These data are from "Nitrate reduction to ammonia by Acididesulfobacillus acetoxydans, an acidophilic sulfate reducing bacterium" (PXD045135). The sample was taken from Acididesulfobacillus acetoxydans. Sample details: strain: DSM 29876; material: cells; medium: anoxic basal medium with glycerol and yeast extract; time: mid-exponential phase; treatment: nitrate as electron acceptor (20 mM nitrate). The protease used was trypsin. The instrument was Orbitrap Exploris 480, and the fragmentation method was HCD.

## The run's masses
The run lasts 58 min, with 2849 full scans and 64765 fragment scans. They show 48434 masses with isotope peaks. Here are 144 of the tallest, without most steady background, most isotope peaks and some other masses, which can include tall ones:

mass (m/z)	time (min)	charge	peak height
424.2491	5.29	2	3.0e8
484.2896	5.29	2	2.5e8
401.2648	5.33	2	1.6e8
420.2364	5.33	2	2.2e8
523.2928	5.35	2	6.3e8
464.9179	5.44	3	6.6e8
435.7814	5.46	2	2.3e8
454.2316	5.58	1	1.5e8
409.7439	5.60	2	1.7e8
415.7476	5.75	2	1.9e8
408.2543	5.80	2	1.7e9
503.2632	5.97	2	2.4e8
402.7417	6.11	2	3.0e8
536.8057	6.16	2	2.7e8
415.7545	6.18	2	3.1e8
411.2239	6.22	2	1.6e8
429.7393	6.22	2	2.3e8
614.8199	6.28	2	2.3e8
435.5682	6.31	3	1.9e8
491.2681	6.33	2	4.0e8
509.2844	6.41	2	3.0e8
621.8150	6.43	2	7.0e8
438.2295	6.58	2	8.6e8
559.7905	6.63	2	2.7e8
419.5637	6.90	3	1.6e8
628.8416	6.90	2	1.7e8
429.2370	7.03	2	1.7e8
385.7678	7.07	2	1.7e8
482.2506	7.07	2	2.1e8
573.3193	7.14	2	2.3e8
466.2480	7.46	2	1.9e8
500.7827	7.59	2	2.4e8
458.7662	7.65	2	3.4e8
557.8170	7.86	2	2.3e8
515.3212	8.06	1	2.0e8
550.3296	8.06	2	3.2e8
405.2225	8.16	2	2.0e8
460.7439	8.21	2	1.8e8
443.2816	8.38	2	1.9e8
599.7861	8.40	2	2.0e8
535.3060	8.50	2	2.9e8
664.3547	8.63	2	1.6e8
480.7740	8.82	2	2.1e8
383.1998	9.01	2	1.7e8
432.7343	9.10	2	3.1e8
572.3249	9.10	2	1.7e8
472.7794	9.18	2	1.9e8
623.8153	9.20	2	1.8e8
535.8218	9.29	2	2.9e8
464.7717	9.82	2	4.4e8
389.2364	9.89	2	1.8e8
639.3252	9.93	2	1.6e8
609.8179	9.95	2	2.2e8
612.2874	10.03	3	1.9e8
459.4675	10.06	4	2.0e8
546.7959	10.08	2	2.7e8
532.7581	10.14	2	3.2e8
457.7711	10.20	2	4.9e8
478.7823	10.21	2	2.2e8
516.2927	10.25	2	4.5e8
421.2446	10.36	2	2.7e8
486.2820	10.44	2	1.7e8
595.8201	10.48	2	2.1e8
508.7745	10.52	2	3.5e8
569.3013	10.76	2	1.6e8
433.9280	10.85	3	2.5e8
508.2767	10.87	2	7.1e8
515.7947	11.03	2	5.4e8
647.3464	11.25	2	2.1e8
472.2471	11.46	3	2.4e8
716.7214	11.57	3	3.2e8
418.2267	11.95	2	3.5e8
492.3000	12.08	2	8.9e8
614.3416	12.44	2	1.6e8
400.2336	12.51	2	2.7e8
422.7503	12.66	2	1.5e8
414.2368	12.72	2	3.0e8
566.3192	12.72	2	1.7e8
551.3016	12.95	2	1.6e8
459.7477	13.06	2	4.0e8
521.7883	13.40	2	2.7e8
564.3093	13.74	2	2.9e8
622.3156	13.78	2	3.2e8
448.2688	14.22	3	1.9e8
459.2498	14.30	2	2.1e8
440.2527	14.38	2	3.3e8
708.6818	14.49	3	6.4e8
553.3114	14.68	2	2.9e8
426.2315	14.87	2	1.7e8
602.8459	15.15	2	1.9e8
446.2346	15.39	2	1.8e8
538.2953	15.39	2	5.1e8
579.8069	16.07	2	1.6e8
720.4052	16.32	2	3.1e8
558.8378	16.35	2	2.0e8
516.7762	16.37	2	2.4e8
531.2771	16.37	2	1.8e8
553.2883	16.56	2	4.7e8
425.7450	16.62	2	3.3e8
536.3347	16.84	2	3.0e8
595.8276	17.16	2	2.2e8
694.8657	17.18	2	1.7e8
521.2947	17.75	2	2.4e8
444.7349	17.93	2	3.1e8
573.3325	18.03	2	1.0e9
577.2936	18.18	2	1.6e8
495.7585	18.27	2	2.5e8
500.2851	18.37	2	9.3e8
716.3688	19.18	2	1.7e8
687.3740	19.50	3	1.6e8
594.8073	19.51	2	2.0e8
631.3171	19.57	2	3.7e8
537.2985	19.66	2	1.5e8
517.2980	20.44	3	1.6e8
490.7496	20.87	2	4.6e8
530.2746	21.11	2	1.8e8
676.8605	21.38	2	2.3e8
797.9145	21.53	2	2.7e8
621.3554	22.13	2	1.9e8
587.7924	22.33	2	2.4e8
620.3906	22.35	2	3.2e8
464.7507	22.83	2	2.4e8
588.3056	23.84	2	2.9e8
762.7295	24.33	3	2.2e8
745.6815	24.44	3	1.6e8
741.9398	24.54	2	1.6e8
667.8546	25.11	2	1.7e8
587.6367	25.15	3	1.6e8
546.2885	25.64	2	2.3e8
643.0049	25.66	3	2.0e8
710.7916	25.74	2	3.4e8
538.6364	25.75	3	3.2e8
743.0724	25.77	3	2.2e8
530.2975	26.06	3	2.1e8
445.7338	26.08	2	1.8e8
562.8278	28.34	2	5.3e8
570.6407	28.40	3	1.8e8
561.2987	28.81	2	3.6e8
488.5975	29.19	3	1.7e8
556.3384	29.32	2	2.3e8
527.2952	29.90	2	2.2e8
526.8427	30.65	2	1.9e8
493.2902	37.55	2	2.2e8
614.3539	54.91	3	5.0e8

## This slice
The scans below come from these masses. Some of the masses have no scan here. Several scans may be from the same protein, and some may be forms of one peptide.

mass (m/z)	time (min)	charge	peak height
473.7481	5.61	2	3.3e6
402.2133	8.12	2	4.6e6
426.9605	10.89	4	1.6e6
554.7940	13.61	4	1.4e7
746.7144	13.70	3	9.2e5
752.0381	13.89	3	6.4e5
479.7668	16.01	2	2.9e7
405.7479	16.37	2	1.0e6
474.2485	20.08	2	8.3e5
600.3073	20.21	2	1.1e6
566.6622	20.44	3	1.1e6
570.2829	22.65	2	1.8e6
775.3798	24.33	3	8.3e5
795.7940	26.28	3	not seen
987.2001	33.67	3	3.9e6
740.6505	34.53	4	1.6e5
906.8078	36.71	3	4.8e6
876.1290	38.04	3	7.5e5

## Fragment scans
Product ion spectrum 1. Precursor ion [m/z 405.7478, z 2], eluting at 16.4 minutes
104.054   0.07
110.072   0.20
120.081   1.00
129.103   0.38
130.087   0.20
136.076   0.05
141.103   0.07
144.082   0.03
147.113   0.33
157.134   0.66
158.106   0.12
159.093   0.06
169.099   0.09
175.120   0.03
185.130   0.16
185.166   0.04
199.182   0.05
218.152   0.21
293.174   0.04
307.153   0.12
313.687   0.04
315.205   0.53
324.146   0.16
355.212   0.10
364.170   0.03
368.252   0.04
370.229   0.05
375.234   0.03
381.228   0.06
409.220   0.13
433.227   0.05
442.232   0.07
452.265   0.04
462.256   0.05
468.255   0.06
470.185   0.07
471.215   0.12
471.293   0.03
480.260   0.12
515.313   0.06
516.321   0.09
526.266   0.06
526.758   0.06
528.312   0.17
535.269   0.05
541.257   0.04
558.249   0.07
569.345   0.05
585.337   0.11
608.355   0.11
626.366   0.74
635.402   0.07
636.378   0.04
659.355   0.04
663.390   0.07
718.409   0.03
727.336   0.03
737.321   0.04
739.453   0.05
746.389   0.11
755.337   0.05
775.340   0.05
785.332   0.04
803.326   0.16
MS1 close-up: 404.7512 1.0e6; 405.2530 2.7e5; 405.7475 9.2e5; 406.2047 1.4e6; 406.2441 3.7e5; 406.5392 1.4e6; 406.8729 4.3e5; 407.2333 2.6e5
Labelled peaks:
immonium H	110.072
y1-H2O	129.103
y1-NH3	130.087
y1	147.113
a2	157.134
b2	185.130
y2	218.152
y6++	313.687
y3	355.212
y7++	370.229
int GTLH	409.220
y5	569.345
y6-H2O	608.355
y6	626.366
y7	739.453
Proposed peptide: ALGTLHAK (prob. 99%)
Source protein: Extracellular ligand-binding receptor (DEACI_0435, A0A8S0XAH4)

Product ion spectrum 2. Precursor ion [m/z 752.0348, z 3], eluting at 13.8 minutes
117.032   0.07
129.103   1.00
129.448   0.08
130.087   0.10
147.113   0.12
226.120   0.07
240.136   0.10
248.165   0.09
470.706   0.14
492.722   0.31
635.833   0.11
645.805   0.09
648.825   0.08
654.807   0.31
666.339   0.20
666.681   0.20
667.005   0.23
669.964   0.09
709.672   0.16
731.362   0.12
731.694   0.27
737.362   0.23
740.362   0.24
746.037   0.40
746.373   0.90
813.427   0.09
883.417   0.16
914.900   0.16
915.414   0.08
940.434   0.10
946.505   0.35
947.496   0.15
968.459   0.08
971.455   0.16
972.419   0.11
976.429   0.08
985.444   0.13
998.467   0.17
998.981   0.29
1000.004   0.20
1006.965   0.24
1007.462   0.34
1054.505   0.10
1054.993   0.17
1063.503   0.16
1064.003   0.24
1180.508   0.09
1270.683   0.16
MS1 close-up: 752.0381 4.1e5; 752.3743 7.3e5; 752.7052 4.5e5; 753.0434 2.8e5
Labelled peaks:
y1-H2O	129.103
y1-NH3	130.087
y1	147.113
y2	248.165
y10++	492.722
b12++	635.833
precursor-H2O+++	746.037
precursor-NH3+++	746.373
y18++	914.900
b19++	968.459
y19++	971.455
y20-NH3++	998.467
y20++	1006.965
y20++ M+1	1007.462
b21++	1054.505
y21-NH3++	1054.993
y21++	1063.503
y21++ M+1	1064.003
b12	1270.683
Proposed peptide: KLALDVADNKSDPGEATTAATK plus a calcium ion in place of two protons (+37.947 Da), site not determined (prob. 40%)
Source protein: Extracellular ligand-binding receptor (DEACI_0435, A0A8S0XAH4), if the peptide is right

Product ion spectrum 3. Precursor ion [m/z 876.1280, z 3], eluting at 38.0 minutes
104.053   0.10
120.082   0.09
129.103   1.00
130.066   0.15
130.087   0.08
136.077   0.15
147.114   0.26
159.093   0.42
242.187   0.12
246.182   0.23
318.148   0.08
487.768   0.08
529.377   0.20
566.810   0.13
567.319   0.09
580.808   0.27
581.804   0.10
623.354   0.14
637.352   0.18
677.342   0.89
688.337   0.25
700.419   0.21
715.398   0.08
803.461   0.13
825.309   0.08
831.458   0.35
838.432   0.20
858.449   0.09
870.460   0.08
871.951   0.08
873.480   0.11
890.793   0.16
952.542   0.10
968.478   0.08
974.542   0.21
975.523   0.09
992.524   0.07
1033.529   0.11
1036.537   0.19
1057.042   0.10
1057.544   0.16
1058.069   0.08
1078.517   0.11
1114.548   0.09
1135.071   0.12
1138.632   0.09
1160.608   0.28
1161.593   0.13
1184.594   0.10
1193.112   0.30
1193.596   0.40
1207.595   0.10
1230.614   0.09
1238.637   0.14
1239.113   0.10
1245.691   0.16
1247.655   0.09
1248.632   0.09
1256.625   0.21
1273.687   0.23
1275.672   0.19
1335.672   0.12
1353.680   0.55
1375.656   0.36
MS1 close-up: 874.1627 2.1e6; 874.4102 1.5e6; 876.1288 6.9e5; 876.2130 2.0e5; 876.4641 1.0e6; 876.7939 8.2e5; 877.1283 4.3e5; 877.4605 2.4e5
Labelled peaks:
y1-H2O	129.103
y1-NH3	130.087
immonium Y	136.077
y1	147.114
immonium W	159.093
b2	242.187
y2	246.182
int PGY	318.148
b9++	487.768
y5	529.377
b10++	580.808
b11++	637.352
y12++	677.342
y22+++	838.432
precursor-NH3+++	870.460
y8	873.480
b9	974.542
y9	1036.537
y18++	1057.042
y18++ M+1	1057.544
b10	1160.608
y21-NH3++	1184.594
y21++	1193.112
y11-H2O	1238.637
y22-NH3++	1248.632
y11	1256.625
b11	1273.687
y12-H2O	1335.672
y12	1353.680
Proposed peptide: IKGTNPDLIWLPGYYNDDGLIVK and a sodium ion in place of a proton (+21.982 Da), position not fixed by the fragments (prob. 90%)
Source protein: Extracellular ligand-binding receptor (DEACI_0435, A0A8S0XAH4)

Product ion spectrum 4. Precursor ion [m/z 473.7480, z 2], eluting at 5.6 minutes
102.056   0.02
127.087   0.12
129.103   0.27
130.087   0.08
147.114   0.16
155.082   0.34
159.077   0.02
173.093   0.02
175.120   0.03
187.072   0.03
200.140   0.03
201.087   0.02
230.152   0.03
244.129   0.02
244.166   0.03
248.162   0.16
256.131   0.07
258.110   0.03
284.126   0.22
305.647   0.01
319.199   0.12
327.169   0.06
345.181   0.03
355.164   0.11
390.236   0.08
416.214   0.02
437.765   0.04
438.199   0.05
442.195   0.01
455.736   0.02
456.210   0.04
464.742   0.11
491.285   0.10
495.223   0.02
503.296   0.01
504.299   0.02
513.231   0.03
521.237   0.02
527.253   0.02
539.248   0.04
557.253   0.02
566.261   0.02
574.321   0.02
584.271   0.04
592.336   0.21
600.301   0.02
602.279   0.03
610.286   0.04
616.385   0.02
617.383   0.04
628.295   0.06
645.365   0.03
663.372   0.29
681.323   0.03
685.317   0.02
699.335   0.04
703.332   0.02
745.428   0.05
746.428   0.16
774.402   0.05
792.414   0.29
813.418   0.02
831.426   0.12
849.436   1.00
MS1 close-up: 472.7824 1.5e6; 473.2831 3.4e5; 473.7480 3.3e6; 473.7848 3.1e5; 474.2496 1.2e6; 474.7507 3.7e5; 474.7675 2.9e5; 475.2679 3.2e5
Labelled peaks:
immonium E	102.056
a2	127.087
y1-H2O	129.103
y1-NH3	130.087
y1	147.114
b2	155.082
int GE-CO	159.077
int AT	173.093
int GE	187.072
int EA	201.087
y2-H2O	230.152
int TAA	244.129
y2	248.162
a3	256.131
int GEA	258.110
b3	284.126
y3	319.199
a4	327.169
int ATTA	345.181
b4	355.164
y4	390.236
y9-H2O++	416.214
b5-H2O	438.199
b5	456.210
precursor-H2O++	464.742
y5	491.285
b6-H2O	539.248
y6-H2O	574.321
y6	592.336
a7	600.301
b7-H2O	610.286
b7	628.295
y7-H2O	645.365
y7	663.372
b8-H2O	681.323
b8	699.335
y8-H2O	774.402
y8	792.414
y9-H2O	831.426
y9	849.436
Proposed peptide: PGEATTAATK (prob. 99%)
Source protein: Extracellular ligand-binding receptor (DEACI_0435, A0A8S0XAH4)

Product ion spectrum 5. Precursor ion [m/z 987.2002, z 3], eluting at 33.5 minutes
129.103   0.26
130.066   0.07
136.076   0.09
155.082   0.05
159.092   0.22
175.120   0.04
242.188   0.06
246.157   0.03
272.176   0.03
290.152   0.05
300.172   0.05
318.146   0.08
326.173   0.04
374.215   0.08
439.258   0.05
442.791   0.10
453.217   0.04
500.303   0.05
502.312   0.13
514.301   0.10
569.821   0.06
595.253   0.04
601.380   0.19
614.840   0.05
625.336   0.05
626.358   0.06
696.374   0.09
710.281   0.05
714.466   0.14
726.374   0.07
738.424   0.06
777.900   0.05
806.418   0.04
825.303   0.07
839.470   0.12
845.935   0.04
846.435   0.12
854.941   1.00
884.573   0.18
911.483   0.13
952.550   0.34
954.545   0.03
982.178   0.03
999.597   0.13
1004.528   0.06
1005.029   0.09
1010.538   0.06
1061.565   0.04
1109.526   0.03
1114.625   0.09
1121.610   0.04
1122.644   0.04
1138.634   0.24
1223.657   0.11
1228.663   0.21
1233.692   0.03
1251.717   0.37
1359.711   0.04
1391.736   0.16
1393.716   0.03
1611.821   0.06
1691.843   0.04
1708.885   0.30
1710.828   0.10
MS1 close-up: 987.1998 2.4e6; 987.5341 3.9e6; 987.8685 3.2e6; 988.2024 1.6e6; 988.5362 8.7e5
Against scan 3, the neutral mass is about 333.22 Da heavier. The peaks in common include scan 3's b2. Shifted by that mass, divided by the ion's charge: that scan's y18++ to 1223.657 (y21++ here), y21++ to 1359.711 (y24++ here).
Labelled peaks:
immonium Y	136.076
int PG	155.082
immonium W	159.092
y1	175.120
b2	242.188
y2	246.157
int IW-CO	272.176
int IW	300.172
int PGY	318.146
int PDL	326.173
y3	374.215
int PDLI	439.258
y8++	442.791
y9++	500.303
y4	502.312
b5	514.301
b10++	569.821
int PGYYN	595.253
y5	601.380
y11++	614.840
int PDLIW	625.336
b11++	626.358
y12++	696.374
int PGYYND	710.281
y6	714.466
b7	726.374
int PDLIWL	738.424
y13++	777.900
y14++	806.418
b8	839.470
y15-H2O++	845.935
y15-NH3++	846.435
y15++	854.941
y8	884.573
y16++	911.483
b9	952.550
y9	999.597
y17++	1004.528
y17++ M+1	1005.029
y10	1114.625
b10-NH3	1121.610
b10	1138.634
y21++	1223.657
y11	1228.663
b11-H2O	1233.692
b11	1251.717
y24++	1359.711
y12	1391.736
y14	1611.821
y15-NH3	1691.843
y15	1708.885
Proposed peptide: IKGTNPDLIWLPGYYNDDGLIVKQAR (prob. 99%)
Source protein: Extracellular ligand-binding receptor (DEACI_0435, A0A8S0XAH4)

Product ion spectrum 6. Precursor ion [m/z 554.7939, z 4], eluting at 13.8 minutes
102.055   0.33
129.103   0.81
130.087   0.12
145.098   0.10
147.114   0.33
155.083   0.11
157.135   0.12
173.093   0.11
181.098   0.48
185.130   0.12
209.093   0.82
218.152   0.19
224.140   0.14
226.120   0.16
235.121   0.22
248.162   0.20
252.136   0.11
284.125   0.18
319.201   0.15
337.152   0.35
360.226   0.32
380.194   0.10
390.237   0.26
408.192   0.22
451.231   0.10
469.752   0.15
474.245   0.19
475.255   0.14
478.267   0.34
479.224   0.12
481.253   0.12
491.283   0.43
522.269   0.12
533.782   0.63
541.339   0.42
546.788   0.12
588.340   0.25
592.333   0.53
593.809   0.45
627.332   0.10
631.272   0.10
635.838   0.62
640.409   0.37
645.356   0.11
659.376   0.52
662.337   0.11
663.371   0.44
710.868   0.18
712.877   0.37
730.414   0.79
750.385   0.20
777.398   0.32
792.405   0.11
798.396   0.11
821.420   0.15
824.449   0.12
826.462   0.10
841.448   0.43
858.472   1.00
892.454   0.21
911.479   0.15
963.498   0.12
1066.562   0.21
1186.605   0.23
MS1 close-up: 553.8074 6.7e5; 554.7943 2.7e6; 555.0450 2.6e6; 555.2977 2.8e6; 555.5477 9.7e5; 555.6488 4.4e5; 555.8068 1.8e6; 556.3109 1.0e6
Compared with scan 4, the neutral mass is about 1269.67 Da heavier. The peaks in common include that scan's y1, y2, y3, y4, y5, y6 and y7.
Labelled peaks:
immonium E	102.055
y1-H2O	129.103
y1-NH3	130.087
y1	147.114
y2	248.162
int PGE	284.125
y3	319.201
y4	390.237
y5	491.283
b5	541.339
y6	592.333
b12-NH3++	627.332
b12++	635.838
b6	640.409
y7-H2O	645.356
y7	663.371
b14++	712.877
b15++	777.398
Proposed peptide: KLALDVADNKSDPGEATTAATK (prob. 99%)
Source protein: Extracellular ligand-binding receptor (DEACI_0435, A0A8S0XAH4)

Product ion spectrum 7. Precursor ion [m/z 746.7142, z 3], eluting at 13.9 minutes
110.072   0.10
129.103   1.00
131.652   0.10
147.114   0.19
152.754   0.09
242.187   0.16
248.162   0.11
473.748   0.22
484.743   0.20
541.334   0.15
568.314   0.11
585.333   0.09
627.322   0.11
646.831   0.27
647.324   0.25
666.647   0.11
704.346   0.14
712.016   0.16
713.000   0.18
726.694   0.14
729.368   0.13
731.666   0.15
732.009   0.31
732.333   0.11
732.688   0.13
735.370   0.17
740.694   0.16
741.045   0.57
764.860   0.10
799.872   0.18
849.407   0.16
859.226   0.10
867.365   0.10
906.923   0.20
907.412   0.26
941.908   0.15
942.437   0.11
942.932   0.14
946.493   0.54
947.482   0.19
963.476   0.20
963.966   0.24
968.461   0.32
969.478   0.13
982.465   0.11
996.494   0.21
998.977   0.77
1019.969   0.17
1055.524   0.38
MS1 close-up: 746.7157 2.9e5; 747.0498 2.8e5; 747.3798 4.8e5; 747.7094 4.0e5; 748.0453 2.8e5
Labelled peaks:
y1-H2O	129.103
y1	147.114
b2	242.187
y2	248.162
y10++	473.748
b5	541.334
b12++	646.831
precursor-NH3+++	741.045
y16++	799.872
y17++	849.407
y18++	906.923
y10	946.493
y20++	998.977
y21++	1055.524
Proposed peptide: KLALDVADNKSDPGEATTAATK plus a sodium ion in place of a proton (+21.982 Da), site not determined (prob. 40%)
Source protein: Extracellular ligand-binding receptor (DEACI_0435, A0A8S0XAH4), if the peptide is right

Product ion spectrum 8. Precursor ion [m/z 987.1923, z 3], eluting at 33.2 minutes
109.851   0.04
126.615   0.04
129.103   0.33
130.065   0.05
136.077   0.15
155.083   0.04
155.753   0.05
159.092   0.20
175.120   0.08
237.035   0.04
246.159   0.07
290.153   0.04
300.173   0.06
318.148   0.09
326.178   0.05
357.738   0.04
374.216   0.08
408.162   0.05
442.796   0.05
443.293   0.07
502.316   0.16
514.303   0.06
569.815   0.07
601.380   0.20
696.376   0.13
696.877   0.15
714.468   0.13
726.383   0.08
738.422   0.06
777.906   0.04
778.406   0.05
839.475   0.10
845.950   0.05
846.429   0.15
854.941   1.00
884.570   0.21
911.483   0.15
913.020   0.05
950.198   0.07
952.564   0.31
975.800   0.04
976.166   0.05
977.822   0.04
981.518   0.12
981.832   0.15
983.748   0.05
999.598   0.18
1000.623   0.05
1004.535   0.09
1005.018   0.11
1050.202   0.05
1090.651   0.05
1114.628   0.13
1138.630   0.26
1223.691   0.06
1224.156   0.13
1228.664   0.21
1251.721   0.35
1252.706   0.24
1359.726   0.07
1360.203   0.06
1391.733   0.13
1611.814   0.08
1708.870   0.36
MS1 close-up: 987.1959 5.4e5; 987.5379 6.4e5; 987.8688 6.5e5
The same precursor as scan 5 and at about the same time. The peaks in common include scan 5's y12++, y13++, y14, y15, y15++, y16++, y17++ and y24++.
Labelled peaks:
immonium Y	136.077
int PG	155.083
immonium W	159.092
y1	175.120
y2	246.159
int IW	300.173
int PGY	318.148
y6++	357.738
y3	374.216
y8++	442.796
y4	502.316
b5	514.303
b10++	569.815
y5	601.380
y12++	696.376
y12++ M+1	696.877
y6	714.468
b7	726.383
int PDLIWL	738.422
y13++	777.906
y13++ M+1	778.406
b8	839.475
y15-H2O++	845.950
y15-NH3++	846.429
y15++	854.941
y8	884.570
y16++	911.483
b9	952.564
precursor-NH3+++	981.518
y9	999.598
y17++	1004.535
y10	1114.628
b10	1138.630
y11	1228.664
b11	1251.721
y24++	1359.726
y12	1391.733
y14	1611.814
y15	1708.870
Proposed peptide: IKGTNPDLIWLPGYYNDDGLIVKQAR (prob. 90%)
Source protein: Extracellular ligand-binding receptor (DEACI_0435, A0A8S0XAH4)

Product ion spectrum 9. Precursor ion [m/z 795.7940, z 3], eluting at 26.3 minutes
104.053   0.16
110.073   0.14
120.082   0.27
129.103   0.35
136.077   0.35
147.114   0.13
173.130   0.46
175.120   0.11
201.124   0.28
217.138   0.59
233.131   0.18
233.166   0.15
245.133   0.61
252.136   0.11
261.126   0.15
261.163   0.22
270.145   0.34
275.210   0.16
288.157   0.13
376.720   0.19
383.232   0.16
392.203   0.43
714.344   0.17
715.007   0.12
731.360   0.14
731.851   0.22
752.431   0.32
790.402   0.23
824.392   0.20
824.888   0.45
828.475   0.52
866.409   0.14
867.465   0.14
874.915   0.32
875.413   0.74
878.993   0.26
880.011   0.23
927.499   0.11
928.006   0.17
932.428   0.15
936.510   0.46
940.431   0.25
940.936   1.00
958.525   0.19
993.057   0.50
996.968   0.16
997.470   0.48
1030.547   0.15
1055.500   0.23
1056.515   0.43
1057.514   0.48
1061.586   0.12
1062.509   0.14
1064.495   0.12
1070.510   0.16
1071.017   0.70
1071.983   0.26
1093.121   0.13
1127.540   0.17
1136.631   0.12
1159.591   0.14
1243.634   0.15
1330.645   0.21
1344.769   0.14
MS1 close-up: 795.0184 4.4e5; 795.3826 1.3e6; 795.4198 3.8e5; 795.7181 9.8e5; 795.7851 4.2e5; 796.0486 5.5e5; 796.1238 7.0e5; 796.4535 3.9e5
Labelled peaks:
y1-H2O	129.103
y1	147.114
a2	173.130
b2	201.124
b3-H2O	270.145
y2	275.210
b3	288.157
b4-H2O	383.232
y15++	828.475
y16++	878.993
y17-NH3++	928.006
y17++	936.510
y18++	993.057
y20++	1093.121
y21++	1136.631
y12	1344.769
Proposed peptide: LSSLLDTPTITGLNKQVDVDKK (prob. 90%)
Source protein: Periplasmic glycine betaine/choline-binding (Lipo)protein of an ABC-type transport system (Osmoprotectant binding protein) (DEACI_1148, A0A8S0Y2B3)

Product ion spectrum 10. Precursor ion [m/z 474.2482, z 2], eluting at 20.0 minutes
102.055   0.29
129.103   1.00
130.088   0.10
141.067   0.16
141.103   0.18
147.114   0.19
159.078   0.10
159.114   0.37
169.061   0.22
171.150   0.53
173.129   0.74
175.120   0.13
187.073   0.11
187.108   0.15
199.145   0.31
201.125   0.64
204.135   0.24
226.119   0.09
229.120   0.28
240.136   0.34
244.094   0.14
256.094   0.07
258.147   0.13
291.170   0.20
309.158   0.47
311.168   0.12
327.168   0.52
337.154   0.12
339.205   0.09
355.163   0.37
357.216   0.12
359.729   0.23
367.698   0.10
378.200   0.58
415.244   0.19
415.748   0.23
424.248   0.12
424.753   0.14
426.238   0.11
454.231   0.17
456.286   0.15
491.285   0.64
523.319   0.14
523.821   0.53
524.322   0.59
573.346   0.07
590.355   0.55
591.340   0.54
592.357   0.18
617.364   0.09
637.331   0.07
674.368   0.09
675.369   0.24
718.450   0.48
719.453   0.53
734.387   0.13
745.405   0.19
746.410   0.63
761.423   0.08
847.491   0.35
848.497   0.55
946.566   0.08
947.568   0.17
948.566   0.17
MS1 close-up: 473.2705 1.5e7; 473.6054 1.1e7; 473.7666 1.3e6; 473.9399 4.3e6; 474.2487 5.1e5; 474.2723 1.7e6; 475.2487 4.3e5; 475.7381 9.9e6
Labelled peaks:
immonium E	102.055
y1-H2O	129.103
y1-NH3	130.088
y1	147.114
a2	159.078
b2-H2O	169.061
b2	187.073
b3	244.094
y2-H2O	258.147
a5	426.238
b5	454.231
y7	761.423
Proposed peptide: ADGLPAFEK (prob. 90%)
Source protein: Periplasmic glycine betaine/choline-binding (Lipo)protein of an ABC-type transport system (Osmoprotectant binding protein) (DEACI_1148, A0A8S0Y2B3)
Probable co-eluting peptide: EGSVVVEKVLSSGK, 3+, precursor 473.27. Ions: y2 204.135, y3 291.170, y4 378.200, y5 491.285, y6 590.355, y7 718.450, y8 847.491, y9 946.566

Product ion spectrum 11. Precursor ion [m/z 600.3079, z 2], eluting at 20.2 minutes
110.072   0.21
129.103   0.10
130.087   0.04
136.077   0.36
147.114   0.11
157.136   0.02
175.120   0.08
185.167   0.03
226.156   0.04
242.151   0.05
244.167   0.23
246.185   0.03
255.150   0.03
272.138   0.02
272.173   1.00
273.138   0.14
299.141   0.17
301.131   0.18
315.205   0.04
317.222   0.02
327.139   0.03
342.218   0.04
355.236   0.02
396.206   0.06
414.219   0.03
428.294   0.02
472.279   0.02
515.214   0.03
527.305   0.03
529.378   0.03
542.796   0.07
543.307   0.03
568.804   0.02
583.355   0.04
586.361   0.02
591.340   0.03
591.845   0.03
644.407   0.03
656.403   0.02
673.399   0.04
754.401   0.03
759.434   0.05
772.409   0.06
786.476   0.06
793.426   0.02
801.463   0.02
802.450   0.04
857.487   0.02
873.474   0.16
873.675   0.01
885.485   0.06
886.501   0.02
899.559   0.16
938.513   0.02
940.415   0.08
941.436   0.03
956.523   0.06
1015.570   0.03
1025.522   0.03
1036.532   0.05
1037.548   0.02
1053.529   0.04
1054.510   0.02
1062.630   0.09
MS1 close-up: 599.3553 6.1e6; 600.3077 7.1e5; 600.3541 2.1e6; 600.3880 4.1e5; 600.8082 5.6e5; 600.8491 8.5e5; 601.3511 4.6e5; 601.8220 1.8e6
Compared with scan 3, this peptide measures about 1426.76 Da lighter. Shared peaks include scan 3's y1, y2, y5, y8 and y9.
Labelled peaks:
y1-H2O	129.103
y1-NH3	130.087
immonium Y	136.077
y1	147.114
y2	246.185
a2	299.141
b2	327.139
y5	529.378
y6	644.407
y7	759.434
y8	873.474
y9	1036.532
Proposed peptide: YYNDDGLIVK (prob. 95%)
Source protein: Extracellular ligand-binding receptor (DEACI_0435, A0A8S0XAH4)

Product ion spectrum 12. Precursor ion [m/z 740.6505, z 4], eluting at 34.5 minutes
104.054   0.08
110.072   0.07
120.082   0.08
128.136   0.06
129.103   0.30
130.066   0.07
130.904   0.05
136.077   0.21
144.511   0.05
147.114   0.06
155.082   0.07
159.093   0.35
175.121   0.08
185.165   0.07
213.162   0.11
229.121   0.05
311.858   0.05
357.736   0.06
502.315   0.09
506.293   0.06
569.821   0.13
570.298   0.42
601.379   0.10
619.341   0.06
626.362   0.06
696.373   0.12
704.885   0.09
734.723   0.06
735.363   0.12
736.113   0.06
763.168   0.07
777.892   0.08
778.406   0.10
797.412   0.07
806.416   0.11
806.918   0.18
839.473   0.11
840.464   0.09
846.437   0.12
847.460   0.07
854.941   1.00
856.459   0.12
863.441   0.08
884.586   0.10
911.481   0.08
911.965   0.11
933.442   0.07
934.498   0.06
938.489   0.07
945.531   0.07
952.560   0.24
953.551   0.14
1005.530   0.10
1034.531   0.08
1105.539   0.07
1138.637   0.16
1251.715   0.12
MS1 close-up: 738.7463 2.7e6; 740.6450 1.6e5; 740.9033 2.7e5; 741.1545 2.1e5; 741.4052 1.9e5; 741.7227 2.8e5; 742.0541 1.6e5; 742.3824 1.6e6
The same neutral mass as scan 5, at another charge. Recurring here: that scan's y4, y5, y8, y12++, y13++, y14++, y15++ and y16++.
Labelled peaks:
immonium Y	136.077
int PG	155.082
immonium W	159.093
y1	175.121
int IV-CO	185.165
int IV	213.162
int DL	229.121
y6++	357.736
y4	502.315
b10++	569.821
y15+++	570.298
y5	601.379
b11++	626.362
y12++	696.373
y13++	777.892
y14-H2O++	797.412
y14++	806.416
y14++ M+1	806.918
b8	839.473
y15-NH3++	846.437
y15++	854.941
y8	884.586
y16++	911.481
b9	952.560
b10	1138.637
b11	1251.715
Proposed peptide: IKGTNPDLIWLPGYYNDDGLIVKQAR (prob. 90%)
Source protein: Extracellular ligand-binding receptor (DEACI_0435, A0A8S0XAH4)

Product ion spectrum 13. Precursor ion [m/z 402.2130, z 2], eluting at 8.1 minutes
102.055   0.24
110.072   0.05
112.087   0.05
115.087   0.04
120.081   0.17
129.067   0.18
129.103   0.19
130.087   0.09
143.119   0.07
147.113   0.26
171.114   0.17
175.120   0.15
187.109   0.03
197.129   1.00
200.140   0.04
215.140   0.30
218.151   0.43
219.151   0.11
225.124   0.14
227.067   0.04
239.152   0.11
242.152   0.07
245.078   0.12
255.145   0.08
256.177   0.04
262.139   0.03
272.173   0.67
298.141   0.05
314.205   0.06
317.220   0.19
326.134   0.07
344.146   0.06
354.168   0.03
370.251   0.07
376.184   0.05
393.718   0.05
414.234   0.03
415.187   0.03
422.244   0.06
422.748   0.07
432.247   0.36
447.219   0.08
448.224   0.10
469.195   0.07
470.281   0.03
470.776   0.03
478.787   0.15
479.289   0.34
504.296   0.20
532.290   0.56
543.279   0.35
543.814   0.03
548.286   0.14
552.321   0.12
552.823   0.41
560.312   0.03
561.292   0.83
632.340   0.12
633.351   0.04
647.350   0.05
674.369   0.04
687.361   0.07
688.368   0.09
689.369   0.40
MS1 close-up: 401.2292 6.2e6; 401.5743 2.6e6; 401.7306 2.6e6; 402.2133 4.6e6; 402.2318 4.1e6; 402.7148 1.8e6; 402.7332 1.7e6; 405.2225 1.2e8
Labelled peaks:
a1	102.055
y1-H2O	129.103
y1-NH3	130.087
y1	147.113
y2-H2O	200.140
a2	215.140
y2	218.151
b2-H2O	225.124
y3	317.220
int EDV-H2O	326.134
int EDV	344.146
b3-H2O	354.168
y4-H2O	414.234
int EDVA	415.187
y4	432.247
b4-H2O	469.195
y5-H2O	543.279
y5	561.292
y6	674.369
Proposed peptide: EIEDVAK (prob. 99%)
Source protein: Sporulation stage V, protein R (DEACI_1902, A0A8S0W329)
Probable co-eluting peptide: LGALANDK, 2+, precursor 401.23. Ions: b2 171.114, b3 242.152, y2 262.139, y3 376.184, y4 447.219, y7 688.368

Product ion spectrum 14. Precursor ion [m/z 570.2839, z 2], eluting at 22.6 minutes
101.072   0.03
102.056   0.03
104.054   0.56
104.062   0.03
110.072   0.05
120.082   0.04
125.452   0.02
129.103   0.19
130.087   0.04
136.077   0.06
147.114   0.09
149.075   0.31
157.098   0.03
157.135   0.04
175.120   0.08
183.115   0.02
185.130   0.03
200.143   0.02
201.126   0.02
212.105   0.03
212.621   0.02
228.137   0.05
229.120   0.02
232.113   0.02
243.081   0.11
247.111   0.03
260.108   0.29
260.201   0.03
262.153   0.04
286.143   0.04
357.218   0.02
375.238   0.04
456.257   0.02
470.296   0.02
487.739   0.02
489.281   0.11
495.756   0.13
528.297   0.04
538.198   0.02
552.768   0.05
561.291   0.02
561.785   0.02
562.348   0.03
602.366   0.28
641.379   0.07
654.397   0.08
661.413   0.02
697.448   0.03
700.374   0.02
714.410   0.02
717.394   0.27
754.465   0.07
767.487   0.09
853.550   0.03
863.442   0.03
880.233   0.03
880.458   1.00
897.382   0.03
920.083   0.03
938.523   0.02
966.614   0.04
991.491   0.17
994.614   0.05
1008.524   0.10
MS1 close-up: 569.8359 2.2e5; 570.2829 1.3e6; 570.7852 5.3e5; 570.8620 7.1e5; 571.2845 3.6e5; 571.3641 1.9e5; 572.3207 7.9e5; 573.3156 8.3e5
Labelled peaks:
immonium Q	101.072
immonium M	104.054
immonium Y	136.077
y1	175.120
int LS-H2O	183.115
int LN-CO	200.143
int LS	201.126
int LN	228.137
int DL	229.120
a2	232.113
b2-NH3	243.081
b2	260.108
y2	262.153
y3	375.238
y4	489.281
y8-H2O++	495.756
b4	538.198
y5	602.366
y6-NH3	700.374
y6	717.394
y7	880.458
y8-NH3	991.491
y8	1008.524
Proposed peptide: MQYDLNLSR (prob. 99%)
Source protein: Sporulation stage V, protein R (DEACI_1902, A0A8S0W329)

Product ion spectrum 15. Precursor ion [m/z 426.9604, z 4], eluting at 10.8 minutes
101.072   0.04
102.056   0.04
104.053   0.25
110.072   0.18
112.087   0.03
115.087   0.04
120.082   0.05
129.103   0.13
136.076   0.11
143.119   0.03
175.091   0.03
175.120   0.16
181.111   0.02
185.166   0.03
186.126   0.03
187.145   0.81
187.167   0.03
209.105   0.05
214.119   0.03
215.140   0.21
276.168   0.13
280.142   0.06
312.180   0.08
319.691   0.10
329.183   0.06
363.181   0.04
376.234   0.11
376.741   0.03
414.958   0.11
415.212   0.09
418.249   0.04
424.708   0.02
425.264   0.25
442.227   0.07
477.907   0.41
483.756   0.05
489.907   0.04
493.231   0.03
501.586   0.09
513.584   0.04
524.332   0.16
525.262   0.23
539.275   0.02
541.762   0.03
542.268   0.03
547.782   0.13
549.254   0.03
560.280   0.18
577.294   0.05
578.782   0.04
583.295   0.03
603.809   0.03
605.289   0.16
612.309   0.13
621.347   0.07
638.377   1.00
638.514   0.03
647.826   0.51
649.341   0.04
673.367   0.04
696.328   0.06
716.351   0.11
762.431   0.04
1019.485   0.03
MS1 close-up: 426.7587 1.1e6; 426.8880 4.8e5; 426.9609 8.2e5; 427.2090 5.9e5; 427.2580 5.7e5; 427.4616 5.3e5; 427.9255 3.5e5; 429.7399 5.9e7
Labelled peaks:
immonium Q	101.072
immonium E	102.056
immonium M	104.053
immonium H	110.072
immonium R-NH3	112.087
immonium Y	136.076
a2	175.091
y1	175.120
y2	276.168
int AAH	280.142
y11+++	477.907
y7++	483.756
y12+++	501.586
y13+++	525.262
y8-NH3++	539.275
y8++	547.782
b10-H2O++	560.280
y9++	612.309
y10++	647.826
y11++	716.351
Proposed peptide: MAAHAEQIREYETR (prob. 99%)
Source protein: Sporulation stage V, protein R (DEACI_1902, A0A8S0W329)
Probable co-eluting peptide: TLNVLHR, 2+, precursor 426.76. Ions: b2 215.140, y2 312.180, b3 329.183, y3 425.264, y4 524.332, y5 638.377

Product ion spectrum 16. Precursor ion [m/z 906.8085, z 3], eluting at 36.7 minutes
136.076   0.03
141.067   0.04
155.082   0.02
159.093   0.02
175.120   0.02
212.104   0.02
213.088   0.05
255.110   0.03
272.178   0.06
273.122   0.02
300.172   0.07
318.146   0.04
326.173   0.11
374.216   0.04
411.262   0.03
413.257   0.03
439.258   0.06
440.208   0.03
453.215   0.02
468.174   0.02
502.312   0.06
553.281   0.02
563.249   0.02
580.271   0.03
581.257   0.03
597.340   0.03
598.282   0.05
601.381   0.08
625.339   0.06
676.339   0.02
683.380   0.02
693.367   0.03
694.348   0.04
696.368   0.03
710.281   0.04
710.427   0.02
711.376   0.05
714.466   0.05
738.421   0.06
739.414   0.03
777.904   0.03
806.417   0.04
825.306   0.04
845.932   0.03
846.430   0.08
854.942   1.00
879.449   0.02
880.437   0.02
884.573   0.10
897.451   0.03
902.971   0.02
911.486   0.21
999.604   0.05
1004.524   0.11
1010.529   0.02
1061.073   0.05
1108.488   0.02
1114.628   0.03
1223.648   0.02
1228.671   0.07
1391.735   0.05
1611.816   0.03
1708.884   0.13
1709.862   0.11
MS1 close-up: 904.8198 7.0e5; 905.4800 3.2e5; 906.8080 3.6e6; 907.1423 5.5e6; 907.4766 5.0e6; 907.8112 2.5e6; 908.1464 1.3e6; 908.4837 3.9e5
Compared with scan 8, the neutral mass is about 241.15 Da lighter. Recurring here: scan 8's y12, y12++, y13++, y14, y15, y15++, y16++ and y17++.
Labelled peaks:
immonium Y	136.076
b2-H2O	141.067
int PG	155.082
immonium W	159.093
y1	175.120
int NP	212.104
int PD	213.088
b3-H2O	255.110
int IW-CO	272.178
b3	273.122
int IW	300.172
int PGY	318.146
int PDL	326.173
y3	374.216
int LIW	413.257
int PDLI	439.258
b5-NH3	468.174
y4	502.312
b6-H2O	580.271
b6-NH3	581.257
b6	598.282
y5	601.381
int PDLIW	625.339
a7	683.380
b7-H2O	693.367
b7-NH3	694.348
y12++	696.368
int PGYYND	710.281
b7	711.376
y6	714.466
int PDLIWL	738.421
y13++	777.904
y14++	806.417
y15-H2O++	845.932
y15-NH3++	846.430
y15++	854.942
b8-H2O	879.449
y8	884.573
b8	897.451
y16-NH3++	902.971
y16++	911.486
y9	999.604
y17++	1004.524
b9	1010.529
y18++	1061.073
y10	1114.628
y21++	1223.648
y11	1228.671
y12	1391.735
y14	1611.816
y15	1708.884
Proposed peptide: GTNPDLIWLPGYYNDDGLIVKQAR (prob. 99%)
Source protein: Extracellular ligand-binding receptor (DEACI_0435, A0A8S0XAH4)

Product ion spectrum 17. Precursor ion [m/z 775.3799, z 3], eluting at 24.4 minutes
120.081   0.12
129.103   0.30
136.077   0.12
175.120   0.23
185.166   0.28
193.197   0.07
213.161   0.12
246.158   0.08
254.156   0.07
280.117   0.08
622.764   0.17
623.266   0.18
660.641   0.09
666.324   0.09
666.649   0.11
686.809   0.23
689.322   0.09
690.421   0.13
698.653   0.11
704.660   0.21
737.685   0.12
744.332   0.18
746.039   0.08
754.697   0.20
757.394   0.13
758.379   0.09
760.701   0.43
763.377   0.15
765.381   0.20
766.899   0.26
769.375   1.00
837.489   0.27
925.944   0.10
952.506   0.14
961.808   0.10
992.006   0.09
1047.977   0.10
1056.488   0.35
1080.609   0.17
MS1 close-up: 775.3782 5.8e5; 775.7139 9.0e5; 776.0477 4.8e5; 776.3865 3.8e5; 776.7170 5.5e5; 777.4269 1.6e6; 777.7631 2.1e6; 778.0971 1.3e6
Labelled peaks:
immonium F	120.081
immonium Y	136.077
y1	175.120
a2	185.166
b2	213.161
b11++	622.764
b11++ M+1	623.266
b12++	686.809
y12++	689.322
y6	690.421
y18+++	704.660
y19+++	737.685
b13++	744.332
precursor-H2O+++	769.375
y7	837.489
y16-H2O++	925.944
y8	952.506
y18-NH3++	1047.977
y18++	1056.488
y9	1080.609
Proposed peptide: IVDQEKYASGDKDFTSILTR with a calcium ion in place of two protons (+37.947 Da) (unlocalised) (prob. 40%)
Source protein: Extracellular ligand-binding receptor (DEACI_0435, A0A8S0XAH4), if the peptide is right

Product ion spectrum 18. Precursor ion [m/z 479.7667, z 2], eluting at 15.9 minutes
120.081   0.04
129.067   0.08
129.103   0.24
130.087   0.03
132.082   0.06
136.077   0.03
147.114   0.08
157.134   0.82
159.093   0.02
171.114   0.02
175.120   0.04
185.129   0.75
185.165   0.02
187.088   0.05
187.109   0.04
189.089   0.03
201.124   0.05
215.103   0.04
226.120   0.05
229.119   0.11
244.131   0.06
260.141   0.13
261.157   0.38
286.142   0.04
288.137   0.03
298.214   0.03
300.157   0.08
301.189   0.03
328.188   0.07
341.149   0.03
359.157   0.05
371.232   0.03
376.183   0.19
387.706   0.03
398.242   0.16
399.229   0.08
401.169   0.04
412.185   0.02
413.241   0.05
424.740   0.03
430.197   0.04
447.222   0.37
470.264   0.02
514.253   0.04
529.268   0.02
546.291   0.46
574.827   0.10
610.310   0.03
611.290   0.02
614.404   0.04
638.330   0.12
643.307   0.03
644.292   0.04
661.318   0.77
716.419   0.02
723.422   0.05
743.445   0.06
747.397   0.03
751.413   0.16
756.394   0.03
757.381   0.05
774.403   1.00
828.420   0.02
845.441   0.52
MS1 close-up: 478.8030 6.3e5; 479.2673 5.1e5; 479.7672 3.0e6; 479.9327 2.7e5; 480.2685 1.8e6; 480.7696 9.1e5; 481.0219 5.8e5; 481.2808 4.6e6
Labelled peaks:
y1-H2O	129.103
y1-NH3	130.087
y1	147.114
a2	157.134
int VA	171.114
b2	185.129
int DV-CO	187.109
int LD-CO	201.124
int DV	215.103
int LD	229.119
y2-NH3	244.131
y2	261.157
int DVA	286.142
b3	298.214
int ALD	300.157
int LDV	328.188
y3-NH3	359.157
y3	376.183
y7++	387.706
int ALDV	399.229
int DVAD	401.169
b4	413.241
y4-NH3	430.197
y4	447.222
y5-NH3	529.268
y5	546.291
y6-H2O	643.307
y6-NH3	644.292
y6	661.318
y7-H2O	756.394
y7-NH3	757.381
y7	774.403
y8-NH3	828.420
y8	845.441
Proposed peptide: LALDVADNK (prob. 99%)
Source protein: Extracellular ligand-binding receptor (DEACI_0435, A0A8S0XAH4)

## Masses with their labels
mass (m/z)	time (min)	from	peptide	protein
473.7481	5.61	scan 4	PGEATTAATK	Extracellular ligand-binding receptor (A0A8S0XAH4)
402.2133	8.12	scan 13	EIEDVAK	Sporulation stage V, protein R (A0A8S0W329)
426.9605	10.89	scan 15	MAAHAEQIREYETR	Sporulation stage V, protein R (A0A8S0W329)
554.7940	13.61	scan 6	KLALDVADNKSDPGEATTAATK	Extracellular ligand-binding receptor (A0A8S0XAH4)
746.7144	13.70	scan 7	KLALDVADNKSDPGEATTAATK with a sodium ion in place of a proton (+21.982 Da) (unlocalised) (only a guess)	Extracellular ligand-binding receptor (A0A8S0XAH4), if the peptide is right
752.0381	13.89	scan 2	KLALDVADNKSDPGEATTAATK plus a calcium ion in place of two protons (+37.947 Da), site not determined (only a guess)	Extracellular ligand-binding receptor (A0A8S0XAH4), if the peptide is right
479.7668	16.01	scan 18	LALDVADNK	Extracellular ligand-binding receptor (A0A8S0XAH4)
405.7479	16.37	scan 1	ALGTLHAK	Extracellular ligand-binding receptor (A0A8S0XAH4)
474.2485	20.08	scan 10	ADGLPAFEK	Periplasmic glycine betaine/choline-binding (Lipo)protein of an ABC-type transport system (Osmoprotectant binding protein) (A0A8S0Y2B3)
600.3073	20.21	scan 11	YYNDDGLIVK	Extracellular ligand-binding receptor (A0A8S0XAH4)
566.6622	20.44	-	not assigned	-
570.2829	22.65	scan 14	MQYDLNLSR	Sporulation stage V, protein R (A0A8S0W329)
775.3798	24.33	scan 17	IVDQEKYASGDKDFTSILTR plus a calcium ion in place of two protons (+37.947 Da), site not determined (only a guess)	Extracellular ligand-binding receptor (A0A8S0XAH4), if the peptide is right
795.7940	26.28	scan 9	LSSLLDTPTITGLNKQVDVDKK	Periplasmic glycine betaine/choline-binding (Lipo)protein of an ABC-type transport system (Osmoprotectant binding protein) (A0A8S0Y2B3)
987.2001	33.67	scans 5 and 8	IKGTNPDLIWLPGYYNDDGLIVKQAR	Extracellular ligand-binding receptor (A0A8S0XAH4)
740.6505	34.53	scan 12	IKGTNPDLIWLPGYYNDDGLIVKQAR	Extracellular ligand-binding receptor (A0A8S0XAH4)
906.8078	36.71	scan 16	GTNPDLIWLPGYYNDDGLIVKQAR	Extracellular ligand-binding receptor (A0A8S0XAH4)
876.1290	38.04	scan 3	IKGTNPDLIWLPGYYNDDGLIVK with a sodium ion in place of a proton (+21.982 Da); the site is not settled	Extracellular ligand-binding receptor (A0A8S0XAH4)

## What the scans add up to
- Scans 1, 3, 4, 5, 6, 8, 11, 12, 16 and 18: 8 peptides of Extracellular ligand-binding receptor (DEACI_0435, A0A8S0XAH4). These scans cover residues 77-98, 170-177 and 228-253 of its 390 residues. Scans 2, 7 and 17 may belong here too.
- Scans 9 and 10: 2 peptides of Periplasmic glycine betaine/choline-binding (Lipo)protein of an ABC-type transport system (Osmoprotectant binding protein) (DEACI_1148, A0A8S0Y2B3). These scans cover residues 192-200 and 282-303 of its 320 residues.
- Scans 13, 14 and 15: 3 peptides of Sporulation stage V, protein R (DEACI_1902, A0A8S0W329). These scans cover residues 14-20, 65-73 and 128-141 of its 456 residues.